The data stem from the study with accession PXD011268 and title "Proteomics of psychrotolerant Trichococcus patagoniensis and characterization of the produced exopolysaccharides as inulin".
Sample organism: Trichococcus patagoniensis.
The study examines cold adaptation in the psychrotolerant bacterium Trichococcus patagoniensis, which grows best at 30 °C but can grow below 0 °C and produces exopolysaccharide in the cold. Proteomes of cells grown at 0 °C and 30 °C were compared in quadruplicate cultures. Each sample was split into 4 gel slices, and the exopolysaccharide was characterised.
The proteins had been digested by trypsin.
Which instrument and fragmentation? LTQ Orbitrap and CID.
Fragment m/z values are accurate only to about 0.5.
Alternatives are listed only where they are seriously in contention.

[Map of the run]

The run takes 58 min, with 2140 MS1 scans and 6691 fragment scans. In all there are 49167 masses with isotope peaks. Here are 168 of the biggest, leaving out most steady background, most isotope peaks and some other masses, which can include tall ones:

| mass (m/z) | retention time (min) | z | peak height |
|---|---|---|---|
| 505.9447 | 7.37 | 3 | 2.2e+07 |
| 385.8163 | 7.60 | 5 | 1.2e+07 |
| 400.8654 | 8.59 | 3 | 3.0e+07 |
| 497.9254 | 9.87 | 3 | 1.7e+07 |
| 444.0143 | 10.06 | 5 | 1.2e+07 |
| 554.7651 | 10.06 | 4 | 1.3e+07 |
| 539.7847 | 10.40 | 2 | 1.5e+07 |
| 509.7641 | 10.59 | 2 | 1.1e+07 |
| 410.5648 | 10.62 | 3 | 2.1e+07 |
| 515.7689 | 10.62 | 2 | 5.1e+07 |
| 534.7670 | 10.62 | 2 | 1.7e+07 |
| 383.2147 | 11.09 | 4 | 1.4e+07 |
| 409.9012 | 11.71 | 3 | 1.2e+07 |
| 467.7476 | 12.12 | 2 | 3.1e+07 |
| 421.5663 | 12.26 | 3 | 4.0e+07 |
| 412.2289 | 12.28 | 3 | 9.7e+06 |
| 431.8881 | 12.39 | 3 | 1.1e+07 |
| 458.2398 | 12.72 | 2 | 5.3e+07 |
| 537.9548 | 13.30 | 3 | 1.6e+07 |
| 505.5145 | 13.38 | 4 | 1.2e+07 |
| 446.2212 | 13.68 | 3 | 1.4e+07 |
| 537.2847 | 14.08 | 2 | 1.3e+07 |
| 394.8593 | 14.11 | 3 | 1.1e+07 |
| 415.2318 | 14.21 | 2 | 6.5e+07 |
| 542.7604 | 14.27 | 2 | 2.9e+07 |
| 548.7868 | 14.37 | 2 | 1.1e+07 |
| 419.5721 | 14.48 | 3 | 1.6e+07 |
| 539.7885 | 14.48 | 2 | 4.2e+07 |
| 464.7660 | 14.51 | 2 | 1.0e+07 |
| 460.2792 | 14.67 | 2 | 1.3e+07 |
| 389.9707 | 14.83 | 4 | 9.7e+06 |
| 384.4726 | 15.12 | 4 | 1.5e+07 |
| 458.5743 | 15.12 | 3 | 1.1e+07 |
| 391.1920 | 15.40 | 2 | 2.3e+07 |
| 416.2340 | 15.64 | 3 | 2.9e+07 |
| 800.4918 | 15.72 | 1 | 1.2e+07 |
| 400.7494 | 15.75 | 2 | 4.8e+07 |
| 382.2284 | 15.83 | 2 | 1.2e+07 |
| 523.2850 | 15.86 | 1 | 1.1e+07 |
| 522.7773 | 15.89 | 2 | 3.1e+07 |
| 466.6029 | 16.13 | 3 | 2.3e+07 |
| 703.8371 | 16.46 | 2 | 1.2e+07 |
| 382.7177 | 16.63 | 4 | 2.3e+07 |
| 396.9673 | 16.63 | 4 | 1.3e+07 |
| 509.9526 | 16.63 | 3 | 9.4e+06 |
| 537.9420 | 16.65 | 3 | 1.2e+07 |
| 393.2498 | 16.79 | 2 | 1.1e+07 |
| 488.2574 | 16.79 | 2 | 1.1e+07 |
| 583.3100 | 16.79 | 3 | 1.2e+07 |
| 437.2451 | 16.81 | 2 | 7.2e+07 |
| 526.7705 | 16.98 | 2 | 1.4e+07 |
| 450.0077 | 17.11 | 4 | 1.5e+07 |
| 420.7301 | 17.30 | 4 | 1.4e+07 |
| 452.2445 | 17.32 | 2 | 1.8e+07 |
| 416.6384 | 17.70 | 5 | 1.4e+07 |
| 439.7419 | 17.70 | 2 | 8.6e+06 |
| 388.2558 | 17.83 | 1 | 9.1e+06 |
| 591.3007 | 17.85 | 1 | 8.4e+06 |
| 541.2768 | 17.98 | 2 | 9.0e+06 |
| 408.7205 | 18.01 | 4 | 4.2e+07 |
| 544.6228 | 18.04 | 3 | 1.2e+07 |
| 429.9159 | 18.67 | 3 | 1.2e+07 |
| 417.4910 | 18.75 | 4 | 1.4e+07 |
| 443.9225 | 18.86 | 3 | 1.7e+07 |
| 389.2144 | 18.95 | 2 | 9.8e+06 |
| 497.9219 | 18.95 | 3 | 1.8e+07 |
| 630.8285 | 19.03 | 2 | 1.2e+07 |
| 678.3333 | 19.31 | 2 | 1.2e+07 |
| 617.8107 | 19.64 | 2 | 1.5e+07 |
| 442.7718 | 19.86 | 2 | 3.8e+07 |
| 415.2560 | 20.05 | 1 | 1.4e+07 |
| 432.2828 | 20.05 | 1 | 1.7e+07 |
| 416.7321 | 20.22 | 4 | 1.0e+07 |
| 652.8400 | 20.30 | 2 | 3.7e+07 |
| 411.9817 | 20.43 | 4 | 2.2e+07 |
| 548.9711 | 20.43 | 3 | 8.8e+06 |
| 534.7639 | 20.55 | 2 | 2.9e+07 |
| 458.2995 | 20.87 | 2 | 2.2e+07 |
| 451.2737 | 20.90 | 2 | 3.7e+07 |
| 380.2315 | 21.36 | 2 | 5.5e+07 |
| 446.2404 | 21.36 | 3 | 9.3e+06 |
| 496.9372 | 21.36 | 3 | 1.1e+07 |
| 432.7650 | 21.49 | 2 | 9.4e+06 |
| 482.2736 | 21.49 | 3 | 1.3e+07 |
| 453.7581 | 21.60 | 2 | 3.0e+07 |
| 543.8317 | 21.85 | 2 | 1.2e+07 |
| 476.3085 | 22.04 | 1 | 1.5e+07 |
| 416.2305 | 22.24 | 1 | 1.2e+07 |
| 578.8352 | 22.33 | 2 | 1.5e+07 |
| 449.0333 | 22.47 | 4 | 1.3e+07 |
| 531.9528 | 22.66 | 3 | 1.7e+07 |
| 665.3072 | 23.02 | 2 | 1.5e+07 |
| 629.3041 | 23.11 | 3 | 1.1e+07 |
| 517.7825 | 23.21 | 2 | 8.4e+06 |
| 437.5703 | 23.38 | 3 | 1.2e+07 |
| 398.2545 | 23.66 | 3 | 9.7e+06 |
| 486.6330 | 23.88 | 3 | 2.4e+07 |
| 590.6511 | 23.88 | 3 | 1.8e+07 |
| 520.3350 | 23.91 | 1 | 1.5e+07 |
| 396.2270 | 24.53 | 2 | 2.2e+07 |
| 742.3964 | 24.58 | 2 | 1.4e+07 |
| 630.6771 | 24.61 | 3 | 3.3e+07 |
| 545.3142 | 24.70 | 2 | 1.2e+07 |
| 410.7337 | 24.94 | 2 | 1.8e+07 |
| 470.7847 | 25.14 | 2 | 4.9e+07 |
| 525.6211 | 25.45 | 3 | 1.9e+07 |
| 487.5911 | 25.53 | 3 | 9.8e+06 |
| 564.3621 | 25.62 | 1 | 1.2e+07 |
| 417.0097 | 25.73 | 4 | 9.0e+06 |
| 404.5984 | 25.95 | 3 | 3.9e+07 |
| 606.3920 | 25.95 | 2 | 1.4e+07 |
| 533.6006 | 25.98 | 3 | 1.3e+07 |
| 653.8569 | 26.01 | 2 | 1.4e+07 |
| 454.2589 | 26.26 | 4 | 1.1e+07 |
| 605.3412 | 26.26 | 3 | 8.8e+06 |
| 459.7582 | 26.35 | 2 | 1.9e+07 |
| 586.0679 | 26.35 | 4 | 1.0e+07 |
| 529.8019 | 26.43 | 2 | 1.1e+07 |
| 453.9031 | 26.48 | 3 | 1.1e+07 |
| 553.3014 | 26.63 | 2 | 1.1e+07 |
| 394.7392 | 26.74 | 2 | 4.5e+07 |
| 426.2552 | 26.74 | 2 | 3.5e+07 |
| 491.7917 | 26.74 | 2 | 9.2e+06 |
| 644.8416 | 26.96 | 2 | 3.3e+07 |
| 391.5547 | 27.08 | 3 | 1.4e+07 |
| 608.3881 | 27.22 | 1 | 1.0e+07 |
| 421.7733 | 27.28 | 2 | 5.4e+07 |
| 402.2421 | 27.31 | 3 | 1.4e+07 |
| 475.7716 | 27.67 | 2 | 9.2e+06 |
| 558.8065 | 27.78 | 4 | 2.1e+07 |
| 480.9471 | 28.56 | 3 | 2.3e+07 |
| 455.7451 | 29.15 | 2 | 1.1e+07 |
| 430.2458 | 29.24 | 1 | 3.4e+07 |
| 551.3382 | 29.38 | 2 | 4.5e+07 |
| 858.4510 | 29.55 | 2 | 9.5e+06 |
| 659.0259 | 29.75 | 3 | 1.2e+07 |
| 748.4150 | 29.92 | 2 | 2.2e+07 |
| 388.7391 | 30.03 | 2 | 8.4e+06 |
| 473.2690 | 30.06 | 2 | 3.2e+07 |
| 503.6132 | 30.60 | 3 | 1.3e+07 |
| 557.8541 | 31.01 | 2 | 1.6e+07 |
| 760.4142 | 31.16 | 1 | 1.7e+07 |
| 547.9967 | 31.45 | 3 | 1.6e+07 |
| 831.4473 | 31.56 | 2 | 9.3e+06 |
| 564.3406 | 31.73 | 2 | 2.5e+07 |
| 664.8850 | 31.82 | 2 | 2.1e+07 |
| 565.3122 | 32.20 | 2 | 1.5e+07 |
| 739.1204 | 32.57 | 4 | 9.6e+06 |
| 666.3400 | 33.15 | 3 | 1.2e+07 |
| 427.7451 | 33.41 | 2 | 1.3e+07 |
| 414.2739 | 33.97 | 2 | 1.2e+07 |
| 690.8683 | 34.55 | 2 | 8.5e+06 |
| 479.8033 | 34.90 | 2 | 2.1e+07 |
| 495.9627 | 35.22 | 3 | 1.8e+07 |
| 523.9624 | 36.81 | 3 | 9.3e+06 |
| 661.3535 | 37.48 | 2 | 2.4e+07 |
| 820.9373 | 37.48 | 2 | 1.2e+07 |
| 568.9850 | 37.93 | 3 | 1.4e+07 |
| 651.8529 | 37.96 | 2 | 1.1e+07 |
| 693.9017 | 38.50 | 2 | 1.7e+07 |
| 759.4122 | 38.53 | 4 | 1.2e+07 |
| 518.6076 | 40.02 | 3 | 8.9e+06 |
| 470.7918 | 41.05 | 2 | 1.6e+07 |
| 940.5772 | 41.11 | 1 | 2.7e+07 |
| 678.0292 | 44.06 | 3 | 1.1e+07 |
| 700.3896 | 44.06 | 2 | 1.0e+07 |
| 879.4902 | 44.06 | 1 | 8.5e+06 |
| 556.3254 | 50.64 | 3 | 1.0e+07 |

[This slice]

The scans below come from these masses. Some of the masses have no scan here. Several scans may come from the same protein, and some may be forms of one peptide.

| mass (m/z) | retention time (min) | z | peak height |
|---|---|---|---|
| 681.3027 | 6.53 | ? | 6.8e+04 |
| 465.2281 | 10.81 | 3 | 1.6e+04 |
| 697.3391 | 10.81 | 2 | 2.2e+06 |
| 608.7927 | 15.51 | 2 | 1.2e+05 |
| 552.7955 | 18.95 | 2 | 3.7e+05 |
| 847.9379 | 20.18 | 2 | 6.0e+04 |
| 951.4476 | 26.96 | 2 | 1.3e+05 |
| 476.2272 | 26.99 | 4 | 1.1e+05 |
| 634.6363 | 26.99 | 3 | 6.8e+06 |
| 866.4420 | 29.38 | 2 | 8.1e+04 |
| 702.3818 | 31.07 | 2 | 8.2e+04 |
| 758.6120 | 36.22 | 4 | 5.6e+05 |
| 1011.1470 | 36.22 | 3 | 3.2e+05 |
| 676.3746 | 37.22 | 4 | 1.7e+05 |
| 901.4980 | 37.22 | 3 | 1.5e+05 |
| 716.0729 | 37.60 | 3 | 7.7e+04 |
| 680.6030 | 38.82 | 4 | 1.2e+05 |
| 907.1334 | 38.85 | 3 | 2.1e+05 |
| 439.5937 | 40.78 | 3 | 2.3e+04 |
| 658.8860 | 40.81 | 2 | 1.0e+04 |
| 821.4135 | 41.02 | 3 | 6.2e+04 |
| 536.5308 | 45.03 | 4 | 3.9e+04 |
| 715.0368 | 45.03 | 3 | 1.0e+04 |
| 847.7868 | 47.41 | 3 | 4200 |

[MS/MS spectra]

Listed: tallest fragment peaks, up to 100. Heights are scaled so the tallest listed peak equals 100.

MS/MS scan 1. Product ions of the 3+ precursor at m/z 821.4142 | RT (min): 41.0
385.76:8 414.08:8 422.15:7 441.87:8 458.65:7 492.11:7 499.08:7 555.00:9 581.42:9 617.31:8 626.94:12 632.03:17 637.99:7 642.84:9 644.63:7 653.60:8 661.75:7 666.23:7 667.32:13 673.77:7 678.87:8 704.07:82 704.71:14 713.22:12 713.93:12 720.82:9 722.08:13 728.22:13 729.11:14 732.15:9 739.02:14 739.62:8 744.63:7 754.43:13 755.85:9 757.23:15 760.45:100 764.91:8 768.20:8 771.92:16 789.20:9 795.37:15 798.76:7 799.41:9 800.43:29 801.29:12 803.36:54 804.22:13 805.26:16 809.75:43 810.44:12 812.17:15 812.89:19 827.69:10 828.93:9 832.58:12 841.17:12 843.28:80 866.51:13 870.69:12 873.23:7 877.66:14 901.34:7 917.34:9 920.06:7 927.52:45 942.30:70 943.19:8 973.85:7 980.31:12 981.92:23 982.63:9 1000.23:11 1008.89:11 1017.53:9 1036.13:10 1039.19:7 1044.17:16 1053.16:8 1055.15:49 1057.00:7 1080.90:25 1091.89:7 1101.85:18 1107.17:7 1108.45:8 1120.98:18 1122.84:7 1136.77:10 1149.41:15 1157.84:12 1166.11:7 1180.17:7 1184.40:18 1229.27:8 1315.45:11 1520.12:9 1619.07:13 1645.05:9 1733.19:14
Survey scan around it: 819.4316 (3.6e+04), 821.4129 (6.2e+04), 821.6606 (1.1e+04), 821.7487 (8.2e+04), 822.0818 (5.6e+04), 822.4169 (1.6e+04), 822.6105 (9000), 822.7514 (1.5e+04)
Peak annotations:
- 760.45: b14^2
- 704.07: b13^2
- 843.28: y8
- 942.30: y9
- 1055.15: y10
- 632.03: y6
- 1044.17: b20^2
- 1149.41: b22-18^2
- 729.11: y7
- 713.22: y14^2
- 810.44: b15^2
- 1008.89: b19^2
- 732.15: b7-17
- 943.19: y9 M+1
- 1180.17: b11
- 422.15: y8^2
First choice: QLYGTVSEC[Carbamidomethyl]AANILVNPADAEVK [high]
Protein: Putative membrane-anchored protein (C8U37_1138, A0A2T5III2)

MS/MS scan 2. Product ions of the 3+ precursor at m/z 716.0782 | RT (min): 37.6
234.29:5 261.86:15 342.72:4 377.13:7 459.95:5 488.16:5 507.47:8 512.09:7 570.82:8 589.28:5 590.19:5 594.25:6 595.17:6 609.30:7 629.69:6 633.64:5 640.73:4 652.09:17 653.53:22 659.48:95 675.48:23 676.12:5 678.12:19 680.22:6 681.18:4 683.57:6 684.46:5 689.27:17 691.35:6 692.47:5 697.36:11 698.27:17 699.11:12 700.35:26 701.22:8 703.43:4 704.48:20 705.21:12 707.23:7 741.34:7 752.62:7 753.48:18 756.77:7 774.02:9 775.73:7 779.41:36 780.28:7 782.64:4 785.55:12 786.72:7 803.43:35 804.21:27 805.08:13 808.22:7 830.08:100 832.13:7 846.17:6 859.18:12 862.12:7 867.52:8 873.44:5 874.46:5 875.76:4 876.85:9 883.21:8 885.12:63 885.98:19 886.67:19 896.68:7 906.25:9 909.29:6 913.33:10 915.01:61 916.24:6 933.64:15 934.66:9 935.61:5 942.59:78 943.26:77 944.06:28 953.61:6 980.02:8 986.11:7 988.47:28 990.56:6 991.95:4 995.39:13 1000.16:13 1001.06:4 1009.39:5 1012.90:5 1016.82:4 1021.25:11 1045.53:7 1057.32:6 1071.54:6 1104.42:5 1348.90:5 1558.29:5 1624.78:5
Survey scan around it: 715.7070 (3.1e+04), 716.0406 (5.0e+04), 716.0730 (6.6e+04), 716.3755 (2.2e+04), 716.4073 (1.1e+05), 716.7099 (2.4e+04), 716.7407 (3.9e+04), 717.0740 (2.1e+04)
Peak annotations:
- 830.08: y16^2
- 659.48: y19^3
- 915.01: y18^2
- 779.41: y15^2
- 988.47: y19^2
- 886.67: y17^2 or b18-18^2
- 705.21: y6
- 697.36: y20^3
- 913.33: b9
- 906.25: y18-18^2
- 1071.54: b11
- 589.28: b6
- 488.16: b5
First choice: GIM[Oxidation]GLTPLNTGAVSLYGKPLK [high]
Protein: Iron/zinc/copper transport system ATP-binding protein (C8U37_10530, A0A2T5IMT5)

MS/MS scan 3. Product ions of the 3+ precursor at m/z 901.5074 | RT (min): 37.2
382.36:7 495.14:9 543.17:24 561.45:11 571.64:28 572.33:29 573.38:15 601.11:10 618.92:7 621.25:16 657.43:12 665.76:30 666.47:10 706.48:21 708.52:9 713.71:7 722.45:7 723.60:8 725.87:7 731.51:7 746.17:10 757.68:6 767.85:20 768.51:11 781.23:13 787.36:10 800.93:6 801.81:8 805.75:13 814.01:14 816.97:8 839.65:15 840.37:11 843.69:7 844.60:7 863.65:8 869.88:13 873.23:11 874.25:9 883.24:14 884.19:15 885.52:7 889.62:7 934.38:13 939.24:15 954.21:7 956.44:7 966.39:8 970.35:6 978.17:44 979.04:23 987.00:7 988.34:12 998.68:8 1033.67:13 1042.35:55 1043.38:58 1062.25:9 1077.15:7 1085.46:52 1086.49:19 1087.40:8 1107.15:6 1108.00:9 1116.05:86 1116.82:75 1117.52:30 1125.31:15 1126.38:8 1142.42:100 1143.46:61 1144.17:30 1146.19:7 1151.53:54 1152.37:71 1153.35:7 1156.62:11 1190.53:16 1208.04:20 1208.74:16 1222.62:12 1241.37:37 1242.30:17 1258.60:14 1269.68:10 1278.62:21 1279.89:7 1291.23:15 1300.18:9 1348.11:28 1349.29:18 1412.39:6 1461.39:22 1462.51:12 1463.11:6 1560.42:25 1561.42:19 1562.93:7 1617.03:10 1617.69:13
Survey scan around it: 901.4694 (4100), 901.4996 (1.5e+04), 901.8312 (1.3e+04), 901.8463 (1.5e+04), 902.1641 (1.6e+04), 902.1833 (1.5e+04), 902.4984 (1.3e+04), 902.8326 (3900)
Peak annotations:
- 1142.42: y12
- 1116.05: y22^2
- 1143.46: y12 M+1
- 1042.35: y21^2
- 1151.53: y23^2
- 1085.46: y11
- 978.17: y20^2
- 1241.37: y13
- 665.76: b13-18^2
- 571.64: y12^2
- 1560.42: b15
- 543.17: y11^2 or y5-18
- 1461.39: b14
- 706.48: y15^2
- 1278.62: b26^2
- 1208.04: y24^2
- 1086.49: y11 M+1
- 1561.42: b15 M+1
- 1242.30: y13 M+1
- 621.25: y13^2
- 1291.23: b12
- 1125.31: y12-17
- 1258.60: y25^2
- 934.38: y19^2 or b19-18^2
- 805.75: y24^3
- 1617.69: b16
- 1462.51: b14 M+1
- 988.34: y10
- 746.17: y7
- 1062.25: b22-18^2
- 1126.38: y12-17 M+1
- 618.92: b6
- 1077.15: b10
First choice: DATLAFESNKLTGIVGPNGAGKSTLLK [very high]
Protein: Iron/zinc/copper transport system ATP-binding protein (C8U37_10530, A0A2T5IMT5)

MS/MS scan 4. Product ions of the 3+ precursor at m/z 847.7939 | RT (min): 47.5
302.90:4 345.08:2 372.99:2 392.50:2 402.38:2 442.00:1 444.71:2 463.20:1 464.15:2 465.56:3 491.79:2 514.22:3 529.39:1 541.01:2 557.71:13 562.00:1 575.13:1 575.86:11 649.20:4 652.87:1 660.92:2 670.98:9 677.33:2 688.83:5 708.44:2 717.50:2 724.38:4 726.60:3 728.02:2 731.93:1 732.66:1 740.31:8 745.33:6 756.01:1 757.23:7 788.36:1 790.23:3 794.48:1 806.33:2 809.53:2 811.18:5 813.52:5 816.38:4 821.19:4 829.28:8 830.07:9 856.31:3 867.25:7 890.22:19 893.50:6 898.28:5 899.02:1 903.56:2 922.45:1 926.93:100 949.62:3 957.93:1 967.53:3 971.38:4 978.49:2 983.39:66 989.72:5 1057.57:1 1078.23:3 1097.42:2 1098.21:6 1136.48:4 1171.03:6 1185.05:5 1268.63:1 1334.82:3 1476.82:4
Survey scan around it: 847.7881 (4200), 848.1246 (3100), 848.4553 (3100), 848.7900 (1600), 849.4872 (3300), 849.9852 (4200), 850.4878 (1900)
Peak annotations:
- 926.93: y20^2
- 983.39: y21^2
- 1171.03: y24^2
- 649.20: y14^2
First choice: SIFDIIGPVM[Oxidation]VGPSSSHTAGALALGK [moderate]
Protein: L-serine deaminase (C8U37_10517, A0A2T5IMU5), if the peptide is right

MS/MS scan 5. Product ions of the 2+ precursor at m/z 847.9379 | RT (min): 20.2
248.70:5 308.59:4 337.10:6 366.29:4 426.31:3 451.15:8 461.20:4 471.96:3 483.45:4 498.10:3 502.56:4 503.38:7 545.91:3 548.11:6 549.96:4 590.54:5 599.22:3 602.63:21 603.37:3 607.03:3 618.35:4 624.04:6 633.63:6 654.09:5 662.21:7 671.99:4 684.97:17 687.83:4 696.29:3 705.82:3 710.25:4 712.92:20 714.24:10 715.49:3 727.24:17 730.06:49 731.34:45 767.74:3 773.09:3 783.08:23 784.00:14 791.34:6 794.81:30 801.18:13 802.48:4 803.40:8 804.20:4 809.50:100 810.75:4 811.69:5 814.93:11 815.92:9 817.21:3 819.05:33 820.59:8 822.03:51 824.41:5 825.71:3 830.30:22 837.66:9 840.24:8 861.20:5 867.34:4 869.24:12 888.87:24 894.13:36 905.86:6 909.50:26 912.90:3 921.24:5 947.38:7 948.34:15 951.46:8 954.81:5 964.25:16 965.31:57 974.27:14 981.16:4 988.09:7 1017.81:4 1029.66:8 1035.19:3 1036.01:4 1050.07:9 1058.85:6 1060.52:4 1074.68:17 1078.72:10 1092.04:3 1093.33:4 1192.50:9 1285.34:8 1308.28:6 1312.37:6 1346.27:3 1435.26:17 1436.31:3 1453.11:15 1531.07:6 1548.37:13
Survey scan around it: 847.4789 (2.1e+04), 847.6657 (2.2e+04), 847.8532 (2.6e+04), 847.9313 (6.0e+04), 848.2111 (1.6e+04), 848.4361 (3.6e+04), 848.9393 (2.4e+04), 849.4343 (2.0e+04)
Peak annotations:
- 965.31: y9
- 730.06: b6
- 731.34: y7
- 894.13: y8
- 783.08: b7-18
- 712.92: b6-17
- 1435.26: b13
- 727.24: y13^2
- 964.25: b8
- 948.34: y9-17
- 784.00: b7-18 M+1
- 801.18: b7
- 1548.37: b14
- 714.24: y7-17
- 1192.50: y11
- 1346.27: b12-18
- 1436.31: b13 M+1
- 545.91: y5
First choice: IQNM[Oxidation]NIAYQGQSAIK [very high]
Protein: Iron/zinc/copper transport system ATP-binding protein (C8U37_10530, A0A2T5IMT5)

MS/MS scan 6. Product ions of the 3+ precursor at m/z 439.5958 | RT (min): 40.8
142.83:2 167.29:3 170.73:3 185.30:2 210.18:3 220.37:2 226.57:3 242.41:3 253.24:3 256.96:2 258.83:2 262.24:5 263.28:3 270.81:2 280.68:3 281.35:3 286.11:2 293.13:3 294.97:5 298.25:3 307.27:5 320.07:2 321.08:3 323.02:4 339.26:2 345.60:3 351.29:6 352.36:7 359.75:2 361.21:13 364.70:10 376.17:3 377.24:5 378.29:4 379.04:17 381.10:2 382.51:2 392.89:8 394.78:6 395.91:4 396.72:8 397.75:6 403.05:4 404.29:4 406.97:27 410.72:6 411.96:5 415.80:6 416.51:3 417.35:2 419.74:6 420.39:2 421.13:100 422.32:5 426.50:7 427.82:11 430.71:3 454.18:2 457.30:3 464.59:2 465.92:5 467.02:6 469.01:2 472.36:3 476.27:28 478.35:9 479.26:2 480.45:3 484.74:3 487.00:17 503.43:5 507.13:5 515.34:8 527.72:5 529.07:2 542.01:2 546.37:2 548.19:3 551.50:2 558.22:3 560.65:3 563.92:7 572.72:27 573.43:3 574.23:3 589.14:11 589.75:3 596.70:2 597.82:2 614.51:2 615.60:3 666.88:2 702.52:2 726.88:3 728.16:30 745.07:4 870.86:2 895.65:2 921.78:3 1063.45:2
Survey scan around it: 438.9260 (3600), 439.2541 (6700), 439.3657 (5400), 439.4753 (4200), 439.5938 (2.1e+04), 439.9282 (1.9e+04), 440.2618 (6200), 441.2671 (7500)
Peak annotations:
- 421.13: b7^2
- 728.16: b6
- 476.27: y4
- 361.21: y3
- 589.14: y5
- 364.70: b6^2
First choice: MKLIELIDVSR [very high]
Protein: Putative hemin import ATP-binding protein HrtA (C8U37_1077, A0A2T5ILH9)

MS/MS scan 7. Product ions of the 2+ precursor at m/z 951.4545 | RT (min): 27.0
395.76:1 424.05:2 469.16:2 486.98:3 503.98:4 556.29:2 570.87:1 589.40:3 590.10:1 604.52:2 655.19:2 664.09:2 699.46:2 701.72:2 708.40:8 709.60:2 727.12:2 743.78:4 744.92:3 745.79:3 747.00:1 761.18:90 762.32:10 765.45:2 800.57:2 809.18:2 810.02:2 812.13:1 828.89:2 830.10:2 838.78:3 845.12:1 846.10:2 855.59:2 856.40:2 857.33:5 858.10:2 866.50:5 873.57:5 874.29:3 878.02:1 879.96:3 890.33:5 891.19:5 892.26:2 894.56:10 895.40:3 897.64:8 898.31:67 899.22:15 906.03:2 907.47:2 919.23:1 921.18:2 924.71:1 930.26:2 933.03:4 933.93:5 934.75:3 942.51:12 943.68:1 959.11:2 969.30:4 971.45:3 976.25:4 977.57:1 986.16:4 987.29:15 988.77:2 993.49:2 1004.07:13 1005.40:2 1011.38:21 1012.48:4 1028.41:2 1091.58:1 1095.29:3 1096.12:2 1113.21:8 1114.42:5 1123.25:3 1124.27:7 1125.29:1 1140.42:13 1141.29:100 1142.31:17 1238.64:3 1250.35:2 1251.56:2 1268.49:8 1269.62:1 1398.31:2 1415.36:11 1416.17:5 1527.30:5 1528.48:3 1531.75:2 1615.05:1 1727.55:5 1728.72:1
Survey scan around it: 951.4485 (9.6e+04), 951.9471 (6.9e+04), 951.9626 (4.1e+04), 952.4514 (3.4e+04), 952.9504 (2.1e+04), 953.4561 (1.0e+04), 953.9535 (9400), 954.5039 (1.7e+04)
Peak annotations:
- 1141.29: b10
- 761.18: y6
- 898.31: y7
- 1011.38: y8
- 1142.31: b10 M+1
- 987.29: b9-17
- 899.22: y7 M+1
- 1140.42: y9
- 1004.07: b9
- 942.51: precursor-18^2
- 1415.36: y11
- 894.56: y15^2
- 1268.49: y10
- 708.40: y11^2
- 1124.27: b10-17
- 1727.55: b15
- 891.19: b8
- 1527.30: b13
- 1416.17: y11 M+1
- 503.98: y4
- 986.16: b9-18
- 1012.48: y8 M+1
- 976.25: a9
- 1528.48: b13 M+1
- 874.29: b8-17
- 486.98: b5
- 1250.35: y10-18
- 892.26: b8 M+1
- 1125.29: b10-17 M+1
- 1728.72: b15 M+1
- 1269.62: y10 M+1
First choice: IGNSDFQEIHPC[Carbamidomethyl]ESLR [very high]
Protein: Uncharacterized protein (C8U37_10779, A0A2T5ILL4)

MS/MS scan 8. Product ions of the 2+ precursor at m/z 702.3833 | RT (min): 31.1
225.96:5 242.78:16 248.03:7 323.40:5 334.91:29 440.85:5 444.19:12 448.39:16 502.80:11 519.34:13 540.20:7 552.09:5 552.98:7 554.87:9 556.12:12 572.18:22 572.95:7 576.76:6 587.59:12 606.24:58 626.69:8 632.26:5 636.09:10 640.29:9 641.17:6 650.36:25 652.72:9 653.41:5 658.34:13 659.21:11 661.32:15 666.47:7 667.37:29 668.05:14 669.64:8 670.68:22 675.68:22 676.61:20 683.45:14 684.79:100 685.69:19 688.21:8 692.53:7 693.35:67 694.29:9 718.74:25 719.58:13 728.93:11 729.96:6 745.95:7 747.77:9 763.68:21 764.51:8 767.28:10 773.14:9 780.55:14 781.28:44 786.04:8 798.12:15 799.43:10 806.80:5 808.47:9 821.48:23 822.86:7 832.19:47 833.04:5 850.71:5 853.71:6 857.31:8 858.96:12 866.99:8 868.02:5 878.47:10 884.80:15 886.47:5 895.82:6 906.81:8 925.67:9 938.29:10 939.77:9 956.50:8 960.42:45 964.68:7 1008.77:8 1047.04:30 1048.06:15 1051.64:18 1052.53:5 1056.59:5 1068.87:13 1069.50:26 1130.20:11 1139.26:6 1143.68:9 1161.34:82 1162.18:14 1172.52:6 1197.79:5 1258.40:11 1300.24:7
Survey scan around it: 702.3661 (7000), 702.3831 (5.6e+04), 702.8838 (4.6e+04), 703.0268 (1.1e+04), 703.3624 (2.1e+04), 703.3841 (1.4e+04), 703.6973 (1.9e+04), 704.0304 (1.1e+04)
Peak annotations:
- 1161.34: y11
- 693.35: precursor-18^2
- 606.24: y6
- 832.19: y8
- 960.42: y9
- 781.28: b7-17
- 334.91: y3
- 667.37: b6-18
- 1069.50: b10
- 572.18: b5
- 448.39: y4
- 798.12: b7
- 1162.18: y11 M+1
- 519.34: y5
- 444.19: b4
- 938.29: b9-18
- 956.50: b9
- 248.03: y2
- 225.96: b2-17
- 833.04: y8 M+1
First choice: NQNSQLLSALSTK [very high]
Protein: Acyl-CoA hydrolase (C8U37_103105, A0A2T5IPK1)

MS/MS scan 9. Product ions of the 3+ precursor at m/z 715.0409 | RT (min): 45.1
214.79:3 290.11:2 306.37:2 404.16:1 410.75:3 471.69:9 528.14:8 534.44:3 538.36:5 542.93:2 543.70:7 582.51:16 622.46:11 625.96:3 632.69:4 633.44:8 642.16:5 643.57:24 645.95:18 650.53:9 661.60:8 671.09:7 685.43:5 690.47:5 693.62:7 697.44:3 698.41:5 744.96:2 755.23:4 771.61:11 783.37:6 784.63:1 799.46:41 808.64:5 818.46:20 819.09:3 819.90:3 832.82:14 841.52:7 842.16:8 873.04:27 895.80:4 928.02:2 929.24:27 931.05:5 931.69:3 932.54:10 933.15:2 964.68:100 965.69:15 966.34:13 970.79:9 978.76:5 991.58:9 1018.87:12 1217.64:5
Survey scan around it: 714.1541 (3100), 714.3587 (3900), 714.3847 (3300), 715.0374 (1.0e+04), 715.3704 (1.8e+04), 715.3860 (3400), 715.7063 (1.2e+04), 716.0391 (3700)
Peak annotations:
- 964.68: y16^2
- 799.46: y13^2
- 873.04: y14^2
- 643.57: b6
- 818.46: y6
- 582.51: y14^3
- 693.62: y11^2
First choice: TIAIM[Oxidation]PDLHAVM[Oxidation]DWLKEK [very high]
Protein: HAD superfamily hydrolase (TIGR01509 family)/HAD superfamily hydrolase (TIGR01549 family) (C8U37_101150, A0A2T5IR54)

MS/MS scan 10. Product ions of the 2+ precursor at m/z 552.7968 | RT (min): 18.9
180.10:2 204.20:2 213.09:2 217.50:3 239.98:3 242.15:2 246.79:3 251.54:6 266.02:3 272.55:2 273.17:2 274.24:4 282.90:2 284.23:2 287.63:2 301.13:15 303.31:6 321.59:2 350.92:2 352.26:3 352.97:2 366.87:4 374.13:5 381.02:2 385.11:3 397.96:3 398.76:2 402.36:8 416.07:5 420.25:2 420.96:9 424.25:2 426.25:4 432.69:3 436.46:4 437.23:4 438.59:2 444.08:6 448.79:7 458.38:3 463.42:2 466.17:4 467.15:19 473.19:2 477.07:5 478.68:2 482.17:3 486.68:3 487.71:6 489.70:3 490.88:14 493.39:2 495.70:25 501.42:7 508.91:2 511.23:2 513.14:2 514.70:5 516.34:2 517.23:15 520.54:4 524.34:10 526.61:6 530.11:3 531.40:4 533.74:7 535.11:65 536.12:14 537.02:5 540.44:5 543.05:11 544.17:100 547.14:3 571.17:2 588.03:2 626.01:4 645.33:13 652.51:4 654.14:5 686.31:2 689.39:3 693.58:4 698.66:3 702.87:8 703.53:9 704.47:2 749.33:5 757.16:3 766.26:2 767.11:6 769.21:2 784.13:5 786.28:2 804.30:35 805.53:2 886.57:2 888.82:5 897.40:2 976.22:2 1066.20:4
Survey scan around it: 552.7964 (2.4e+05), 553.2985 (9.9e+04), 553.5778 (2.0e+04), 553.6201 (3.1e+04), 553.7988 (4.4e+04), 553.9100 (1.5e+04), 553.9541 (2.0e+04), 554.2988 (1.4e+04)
Peak annotations:
- 544.17: precursor-18^2
- 804.30: y6
- 495.70: y8^2
- 467.15: y7^2
- 301.13: b3
- 517.23: y4
- 703.53: y5
- 402.36: b4
- 303.31: y2
- 689.39: b6
- 385.11: b4-17
- 704.47: y5 M+1
First choice: NGETWTIKR [very high]
Protein: Uncharacterized protein (C8U37_10779, A0A2T5ILL4)

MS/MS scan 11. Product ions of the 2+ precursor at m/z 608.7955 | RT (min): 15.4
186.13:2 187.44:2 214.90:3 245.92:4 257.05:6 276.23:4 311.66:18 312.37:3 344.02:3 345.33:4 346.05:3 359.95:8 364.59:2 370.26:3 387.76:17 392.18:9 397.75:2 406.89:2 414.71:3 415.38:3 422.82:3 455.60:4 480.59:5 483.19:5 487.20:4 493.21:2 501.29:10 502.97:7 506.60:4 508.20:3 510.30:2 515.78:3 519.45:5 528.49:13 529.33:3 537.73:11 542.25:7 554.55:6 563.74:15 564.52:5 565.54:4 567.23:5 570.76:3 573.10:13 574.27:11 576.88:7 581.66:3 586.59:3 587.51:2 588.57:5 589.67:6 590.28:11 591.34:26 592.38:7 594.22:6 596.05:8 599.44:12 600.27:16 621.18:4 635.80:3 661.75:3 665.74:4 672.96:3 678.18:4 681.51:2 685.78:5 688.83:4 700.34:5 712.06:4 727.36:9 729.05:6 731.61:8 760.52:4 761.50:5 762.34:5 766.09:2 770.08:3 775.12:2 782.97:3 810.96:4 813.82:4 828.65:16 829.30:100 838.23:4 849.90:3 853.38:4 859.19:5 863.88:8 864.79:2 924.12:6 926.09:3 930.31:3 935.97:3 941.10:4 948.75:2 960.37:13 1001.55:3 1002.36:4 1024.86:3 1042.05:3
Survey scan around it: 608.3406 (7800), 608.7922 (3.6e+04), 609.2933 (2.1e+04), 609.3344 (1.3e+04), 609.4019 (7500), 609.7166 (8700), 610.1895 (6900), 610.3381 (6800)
Peak annotations:
- 829.30: y7
- 960.37: y8
- 573.10: y10^2
- 537.73: y9^2
- 257.05: b3
- 276.23: y2
First choice: AANMPNDNITR [very high]
Protein: Probable transcriptional regulatory protein C8U37_109109 (C8U37_109109, A0A2T5IKK8)

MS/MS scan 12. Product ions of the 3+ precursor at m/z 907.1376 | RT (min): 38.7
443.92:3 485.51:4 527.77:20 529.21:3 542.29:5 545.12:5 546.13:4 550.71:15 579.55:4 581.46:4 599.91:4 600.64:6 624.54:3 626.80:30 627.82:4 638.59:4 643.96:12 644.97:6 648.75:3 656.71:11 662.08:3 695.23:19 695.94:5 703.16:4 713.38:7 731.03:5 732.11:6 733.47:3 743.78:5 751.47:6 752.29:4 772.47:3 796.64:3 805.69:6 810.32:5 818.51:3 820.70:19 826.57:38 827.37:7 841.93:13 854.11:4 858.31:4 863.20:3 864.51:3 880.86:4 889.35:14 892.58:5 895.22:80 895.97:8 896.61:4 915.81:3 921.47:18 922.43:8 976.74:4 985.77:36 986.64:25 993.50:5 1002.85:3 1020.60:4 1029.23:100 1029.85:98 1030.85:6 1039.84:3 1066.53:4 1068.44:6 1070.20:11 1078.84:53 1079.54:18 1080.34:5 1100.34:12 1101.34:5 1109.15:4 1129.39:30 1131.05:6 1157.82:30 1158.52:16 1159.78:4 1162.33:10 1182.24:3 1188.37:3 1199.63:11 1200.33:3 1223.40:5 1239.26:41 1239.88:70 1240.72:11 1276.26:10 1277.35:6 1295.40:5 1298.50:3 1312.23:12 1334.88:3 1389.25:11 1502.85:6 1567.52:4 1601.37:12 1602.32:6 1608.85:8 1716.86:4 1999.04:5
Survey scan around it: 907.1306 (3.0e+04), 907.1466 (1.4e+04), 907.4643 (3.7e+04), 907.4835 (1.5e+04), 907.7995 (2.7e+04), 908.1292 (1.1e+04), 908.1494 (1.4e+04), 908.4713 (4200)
Against scan 1, this peptide measures about 257.17 Da heavier. The peaks in common include scan 1's b15^2. Shifted by that mass, divided by the ion's charge: that scan's y6 to 889.35 (y8 here), y8 to 1100.34 (y10 here), y8^2 to 550.71 (y10^2 here), y9 to 1199.63 (y11 here), y14^2 to 841.93 (y16^2 here).
Peak annotations:
- 1029.23: y19^2
- 1239.88: y23^2
- 1078.84: y20^2
- 826.57: y23^3
- 985.77: y18^2
- 1129.39: y21^2
- 1157.82: y22^2
- 820.70: y23-18^3
- 695.23: b13-18^2
- 921.47: y17^2
- 550.71: y10^2
- 889.35: y8
- 841.93: y16^2
- 1100.34: y10
- 1070.20: y20-18^2
- 1199.63: y11
- 656.71: y12^2
- 1162.33: b11-18
- 713.38: y13^2
- 810.32: b15^2
- 1101.34: y10 M+1
- 545.12: b5-18
- 703.16: y6
- 915.81: b17^2
- 662.08: b6
First choice: QLYGTVSEC[Carbamidomethyl]AANILVNPADAEVKTR [very high]
Protein: Putative membrane-anchored protein (C8U37_1138, A0A2T5III2)

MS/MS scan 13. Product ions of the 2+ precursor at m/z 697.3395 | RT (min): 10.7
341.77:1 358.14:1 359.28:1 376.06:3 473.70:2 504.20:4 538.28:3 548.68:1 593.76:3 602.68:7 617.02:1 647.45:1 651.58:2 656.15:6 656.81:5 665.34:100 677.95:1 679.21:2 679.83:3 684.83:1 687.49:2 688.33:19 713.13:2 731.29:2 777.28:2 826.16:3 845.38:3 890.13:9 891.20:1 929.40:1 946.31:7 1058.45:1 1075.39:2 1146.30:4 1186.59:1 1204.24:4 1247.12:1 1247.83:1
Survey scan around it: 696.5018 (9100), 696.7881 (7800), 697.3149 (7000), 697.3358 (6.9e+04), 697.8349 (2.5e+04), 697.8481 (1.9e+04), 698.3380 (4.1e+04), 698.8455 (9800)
Peak annotations:
- 688.33: precursor-18^2
- 890.13: b7
- 602.68: y10^2
- 946.31: y8
- 504.20: y4
- 1146.30: b9
- 845.38: y7
- 538.28: y9^2
- 376.06: y3
- 593.76: y10-18^2
- 1075.39: y9
- 891.20: b7 M+1
First choice: [Acetyl]-M[Oxidation]EETNNIKQTK [very high]
Protein: Putative membrane-anchored protein (C8U37_1138, A0A2T5III2)

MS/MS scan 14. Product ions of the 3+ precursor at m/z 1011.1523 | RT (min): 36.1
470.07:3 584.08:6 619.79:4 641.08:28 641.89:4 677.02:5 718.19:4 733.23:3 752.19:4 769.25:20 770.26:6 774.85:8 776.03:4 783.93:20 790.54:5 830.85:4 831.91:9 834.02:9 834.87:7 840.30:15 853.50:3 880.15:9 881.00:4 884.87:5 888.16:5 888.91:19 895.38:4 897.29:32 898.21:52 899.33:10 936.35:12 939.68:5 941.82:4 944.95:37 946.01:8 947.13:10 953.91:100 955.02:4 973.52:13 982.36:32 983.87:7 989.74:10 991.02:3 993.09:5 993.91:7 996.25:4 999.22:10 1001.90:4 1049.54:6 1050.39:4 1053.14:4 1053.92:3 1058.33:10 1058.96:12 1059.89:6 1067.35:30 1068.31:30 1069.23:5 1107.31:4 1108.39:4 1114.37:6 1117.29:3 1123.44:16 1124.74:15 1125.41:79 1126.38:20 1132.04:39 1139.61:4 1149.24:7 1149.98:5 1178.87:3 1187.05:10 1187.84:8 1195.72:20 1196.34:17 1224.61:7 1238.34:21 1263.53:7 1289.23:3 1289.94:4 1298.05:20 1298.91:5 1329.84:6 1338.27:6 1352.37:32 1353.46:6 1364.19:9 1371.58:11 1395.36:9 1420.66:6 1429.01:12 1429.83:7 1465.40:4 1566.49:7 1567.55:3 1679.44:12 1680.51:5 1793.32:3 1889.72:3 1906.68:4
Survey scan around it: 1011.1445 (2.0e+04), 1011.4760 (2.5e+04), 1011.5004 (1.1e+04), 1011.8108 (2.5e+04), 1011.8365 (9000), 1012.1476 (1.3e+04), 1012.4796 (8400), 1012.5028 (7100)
Peak annotations:
- 953.91: b17^2
- 1125.41: y10
- 898.21: y7
- 1132.04: b21^2
- 944.95: b17-18^2
- 982.36: b18^2
- 1352.37: y12
- 897.29: b16^2
- 1067.35: b20^2
- 641.08: y5
- 1238.34: y11
- 1195.72: b22^2
- 1298.05: b24^2
- 1126.38: y10 M+1
- 783.93: b14^2
- 769.25: y6
- 888.91: b16-17^2 or b16-18^2
- 1123.44: b21-17^2 or b21-18^2
- 840.30: b15^2
- 973.52: b18-18^2 or y26^3
- 1679.44: b15
- 1429.01: b26^2
- 1371.58: b25^2
- 899.33: y7 M+1
- 1058.33: b20-18^2
- 1187.05: b22-18^2
- 1395.36: y25^2
- 880.15: y7-18
- 834.02: y15^2
- 1566.49: b14
- 1263.53: b11
- 1224.61: b23^2
- 1353.46: y12 M+1
- 770.26: y6 M+1
- 584.08: y4
- 1680.51: b15 M+1
- 884.87: y16^2
- 1906.68: b17
- 881.00: y7-18 M+1
- 1107.31: y10-18
- 941.82: y17^2
- 619.79: y11^2
- 641.89: y5 M+1
- 752.19: y6-17
- 1117.29: y20^2
- 470.07: b4
- 1567.55: b14 M+1
- 733.23: y13^2
First choice: IEINQEADHVNTSDINLGGLEQGM[Oxidation]FDR [very high]
Protein: Uncharacterized protein (C8U37_10779, A0A2T5ILL4)

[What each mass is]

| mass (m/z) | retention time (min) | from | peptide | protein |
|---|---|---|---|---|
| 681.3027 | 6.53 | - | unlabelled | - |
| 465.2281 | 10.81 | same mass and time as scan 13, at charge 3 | [Acetyl]-M[Oxidation]EETNNIKQTK | Putative membrane-anchored protein (A0A2T5III2) |
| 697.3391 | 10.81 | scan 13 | [Acetyl]-M[Oxidation]EETNNIKQTK | Putative membrane-anchored protein (A0A2T5III2) |
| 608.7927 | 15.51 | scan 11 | AANMPNDNITR | Probable transcriptional regulatory protein C8U37_109109 (A0A2T5IKK8) |
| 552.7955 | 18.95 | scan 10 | NGETWTIKR | Uncharacterized protein (A0A2T5ILL4) |
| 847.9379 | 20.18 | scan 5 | IQNM[Oxidation]NIAYQGQSAIK | Iron/zinc/copper transport system ATP-binding protein (A0A2T5IMT5) |
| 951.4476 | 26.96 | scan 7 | IGNSDFQEIHPC[Carbamidomethyl]ESLR | Uncharacterized protein (A0A2T5ILL4) |
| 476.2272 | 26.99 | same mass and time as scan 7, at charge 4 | IGNSDFQEIHPC[Carbamidomethyl]ESLR | Uncharacterized protein (A0A2T5ILL4) |
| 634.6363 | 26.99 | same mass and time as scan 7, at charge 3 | IGNSDFQEIHPC[Carbamidomethyl]ESLR | Uncharacterized protein (A0A2T5ILL4) |
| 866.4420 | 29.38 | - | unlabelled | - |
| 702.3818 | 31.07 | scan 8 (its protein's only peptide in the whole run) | NQNSQLLSALSTK | Acyl-CoA hydrolase (A0A2T5IPK1) (rests on one peptide) |
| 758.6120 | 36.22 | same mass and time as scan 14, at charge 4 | IEINQEADHVNTSDINLGGLEQGM[Oxidation]FDR | Uncharacterized protein (A0A2T5ILL4) |
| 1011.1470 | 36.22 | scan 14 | IEINQEADHVNTSDINLGGLEQGM[Oxidation]FDR | Uncharacterized protein (A0A2T5ILL4) |
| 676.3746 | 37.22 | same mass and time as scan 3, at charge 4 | DATLAFESNKLTGIVGPNGAGKSTLLK | Iron/zinc/copper transport system ATP-binding protein (A0A2T5IMT5) |
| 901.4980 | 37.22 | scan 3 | DATLAFESNKLTGIVGPNGAGKSTLLK | Iron/zinc/copper transport system ATP-binding protein (A0A2T5IMT5) |
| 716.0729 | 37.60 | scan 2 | GIM[Oxidation]GLTPLNTGAVSLYGKPLK | Iron/zinc/copper transport system ATP-binding protein (A0A2T5IMT5) |
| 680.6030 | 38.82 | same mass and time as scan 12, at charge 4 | QLYGTVSEC[Carbamidomethyl]AANILVNPADAEVKTR | Putative membrane-anchored protein (A0A2T5III2) |
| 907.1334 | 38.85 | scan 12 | QLYGTVSEC[Carbamidomethyl]AANILVNPADAEVKTR | Putative membrane-anchored protein (A0A2T5III2) |
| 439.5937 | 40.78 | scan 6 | MKLIELIDVSR | Putative hemin import ATP-binding protein HrtA (A0A2T5ILH9) |
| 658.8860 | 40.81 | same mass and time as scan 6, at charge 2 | MKLIELIDVSR | Putative hemin import ATP-binding protein HrtA (A0A2T5ILH9) |
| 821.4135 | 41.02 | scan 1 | QLYGTVSEC[Carbamidomethyl]AANILVNPADAEVK | Putative membrane-anchored protein (A0A2T5III2) |
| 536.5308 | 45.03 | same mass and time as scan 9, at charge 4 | TIAIM[Oxidation]PDLHAVM[Oxidation]DWLKEK | HAD superfamily hydrolase (TIGR01509 family)/HAD superfamily hydrolase (TIGR01549 family) (A0A2T5IR54) |
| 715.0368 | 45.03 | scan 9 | TIAIM[Oxidation]PDLHAVM[Oxidation]DWLKEK | HAD superfamily hydrolase (TIGR01509 family)/HAD superfamily hydrolase (TIGR01549 family) (A0A2T5IR54) |
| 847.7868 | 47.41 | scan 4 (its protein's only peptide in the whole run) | SIFDIIGPVM[Oxidation]VGPSSSHTAGALALGK (uncertain) | L-serine deaminase (A0A2T5IMU5), if the peptide is right (rests on one peptide) |

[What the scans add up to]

- Scans 1, 12 and 13: 3 peptides of Putative membrane-anchored protein (C8U37_1138, A0A2T5III2). These scans cover residues 1-11 and 69-93 of its 228 residues.
- Scans 2, 3 and 5: 3 peptides of Iron/zinc/copper transport system ATP-binding protein (C8U37_10530, A0A2T5IMT5). These scans cover residues 6-68 of its 249 residues.
- Scans 7, 10 and 14: 3 peptides of Uncharacterized protein (C8U37_10779, A0A2T5ILL4). These scans cover residues 14-22 and 40-82 of its 158 residues.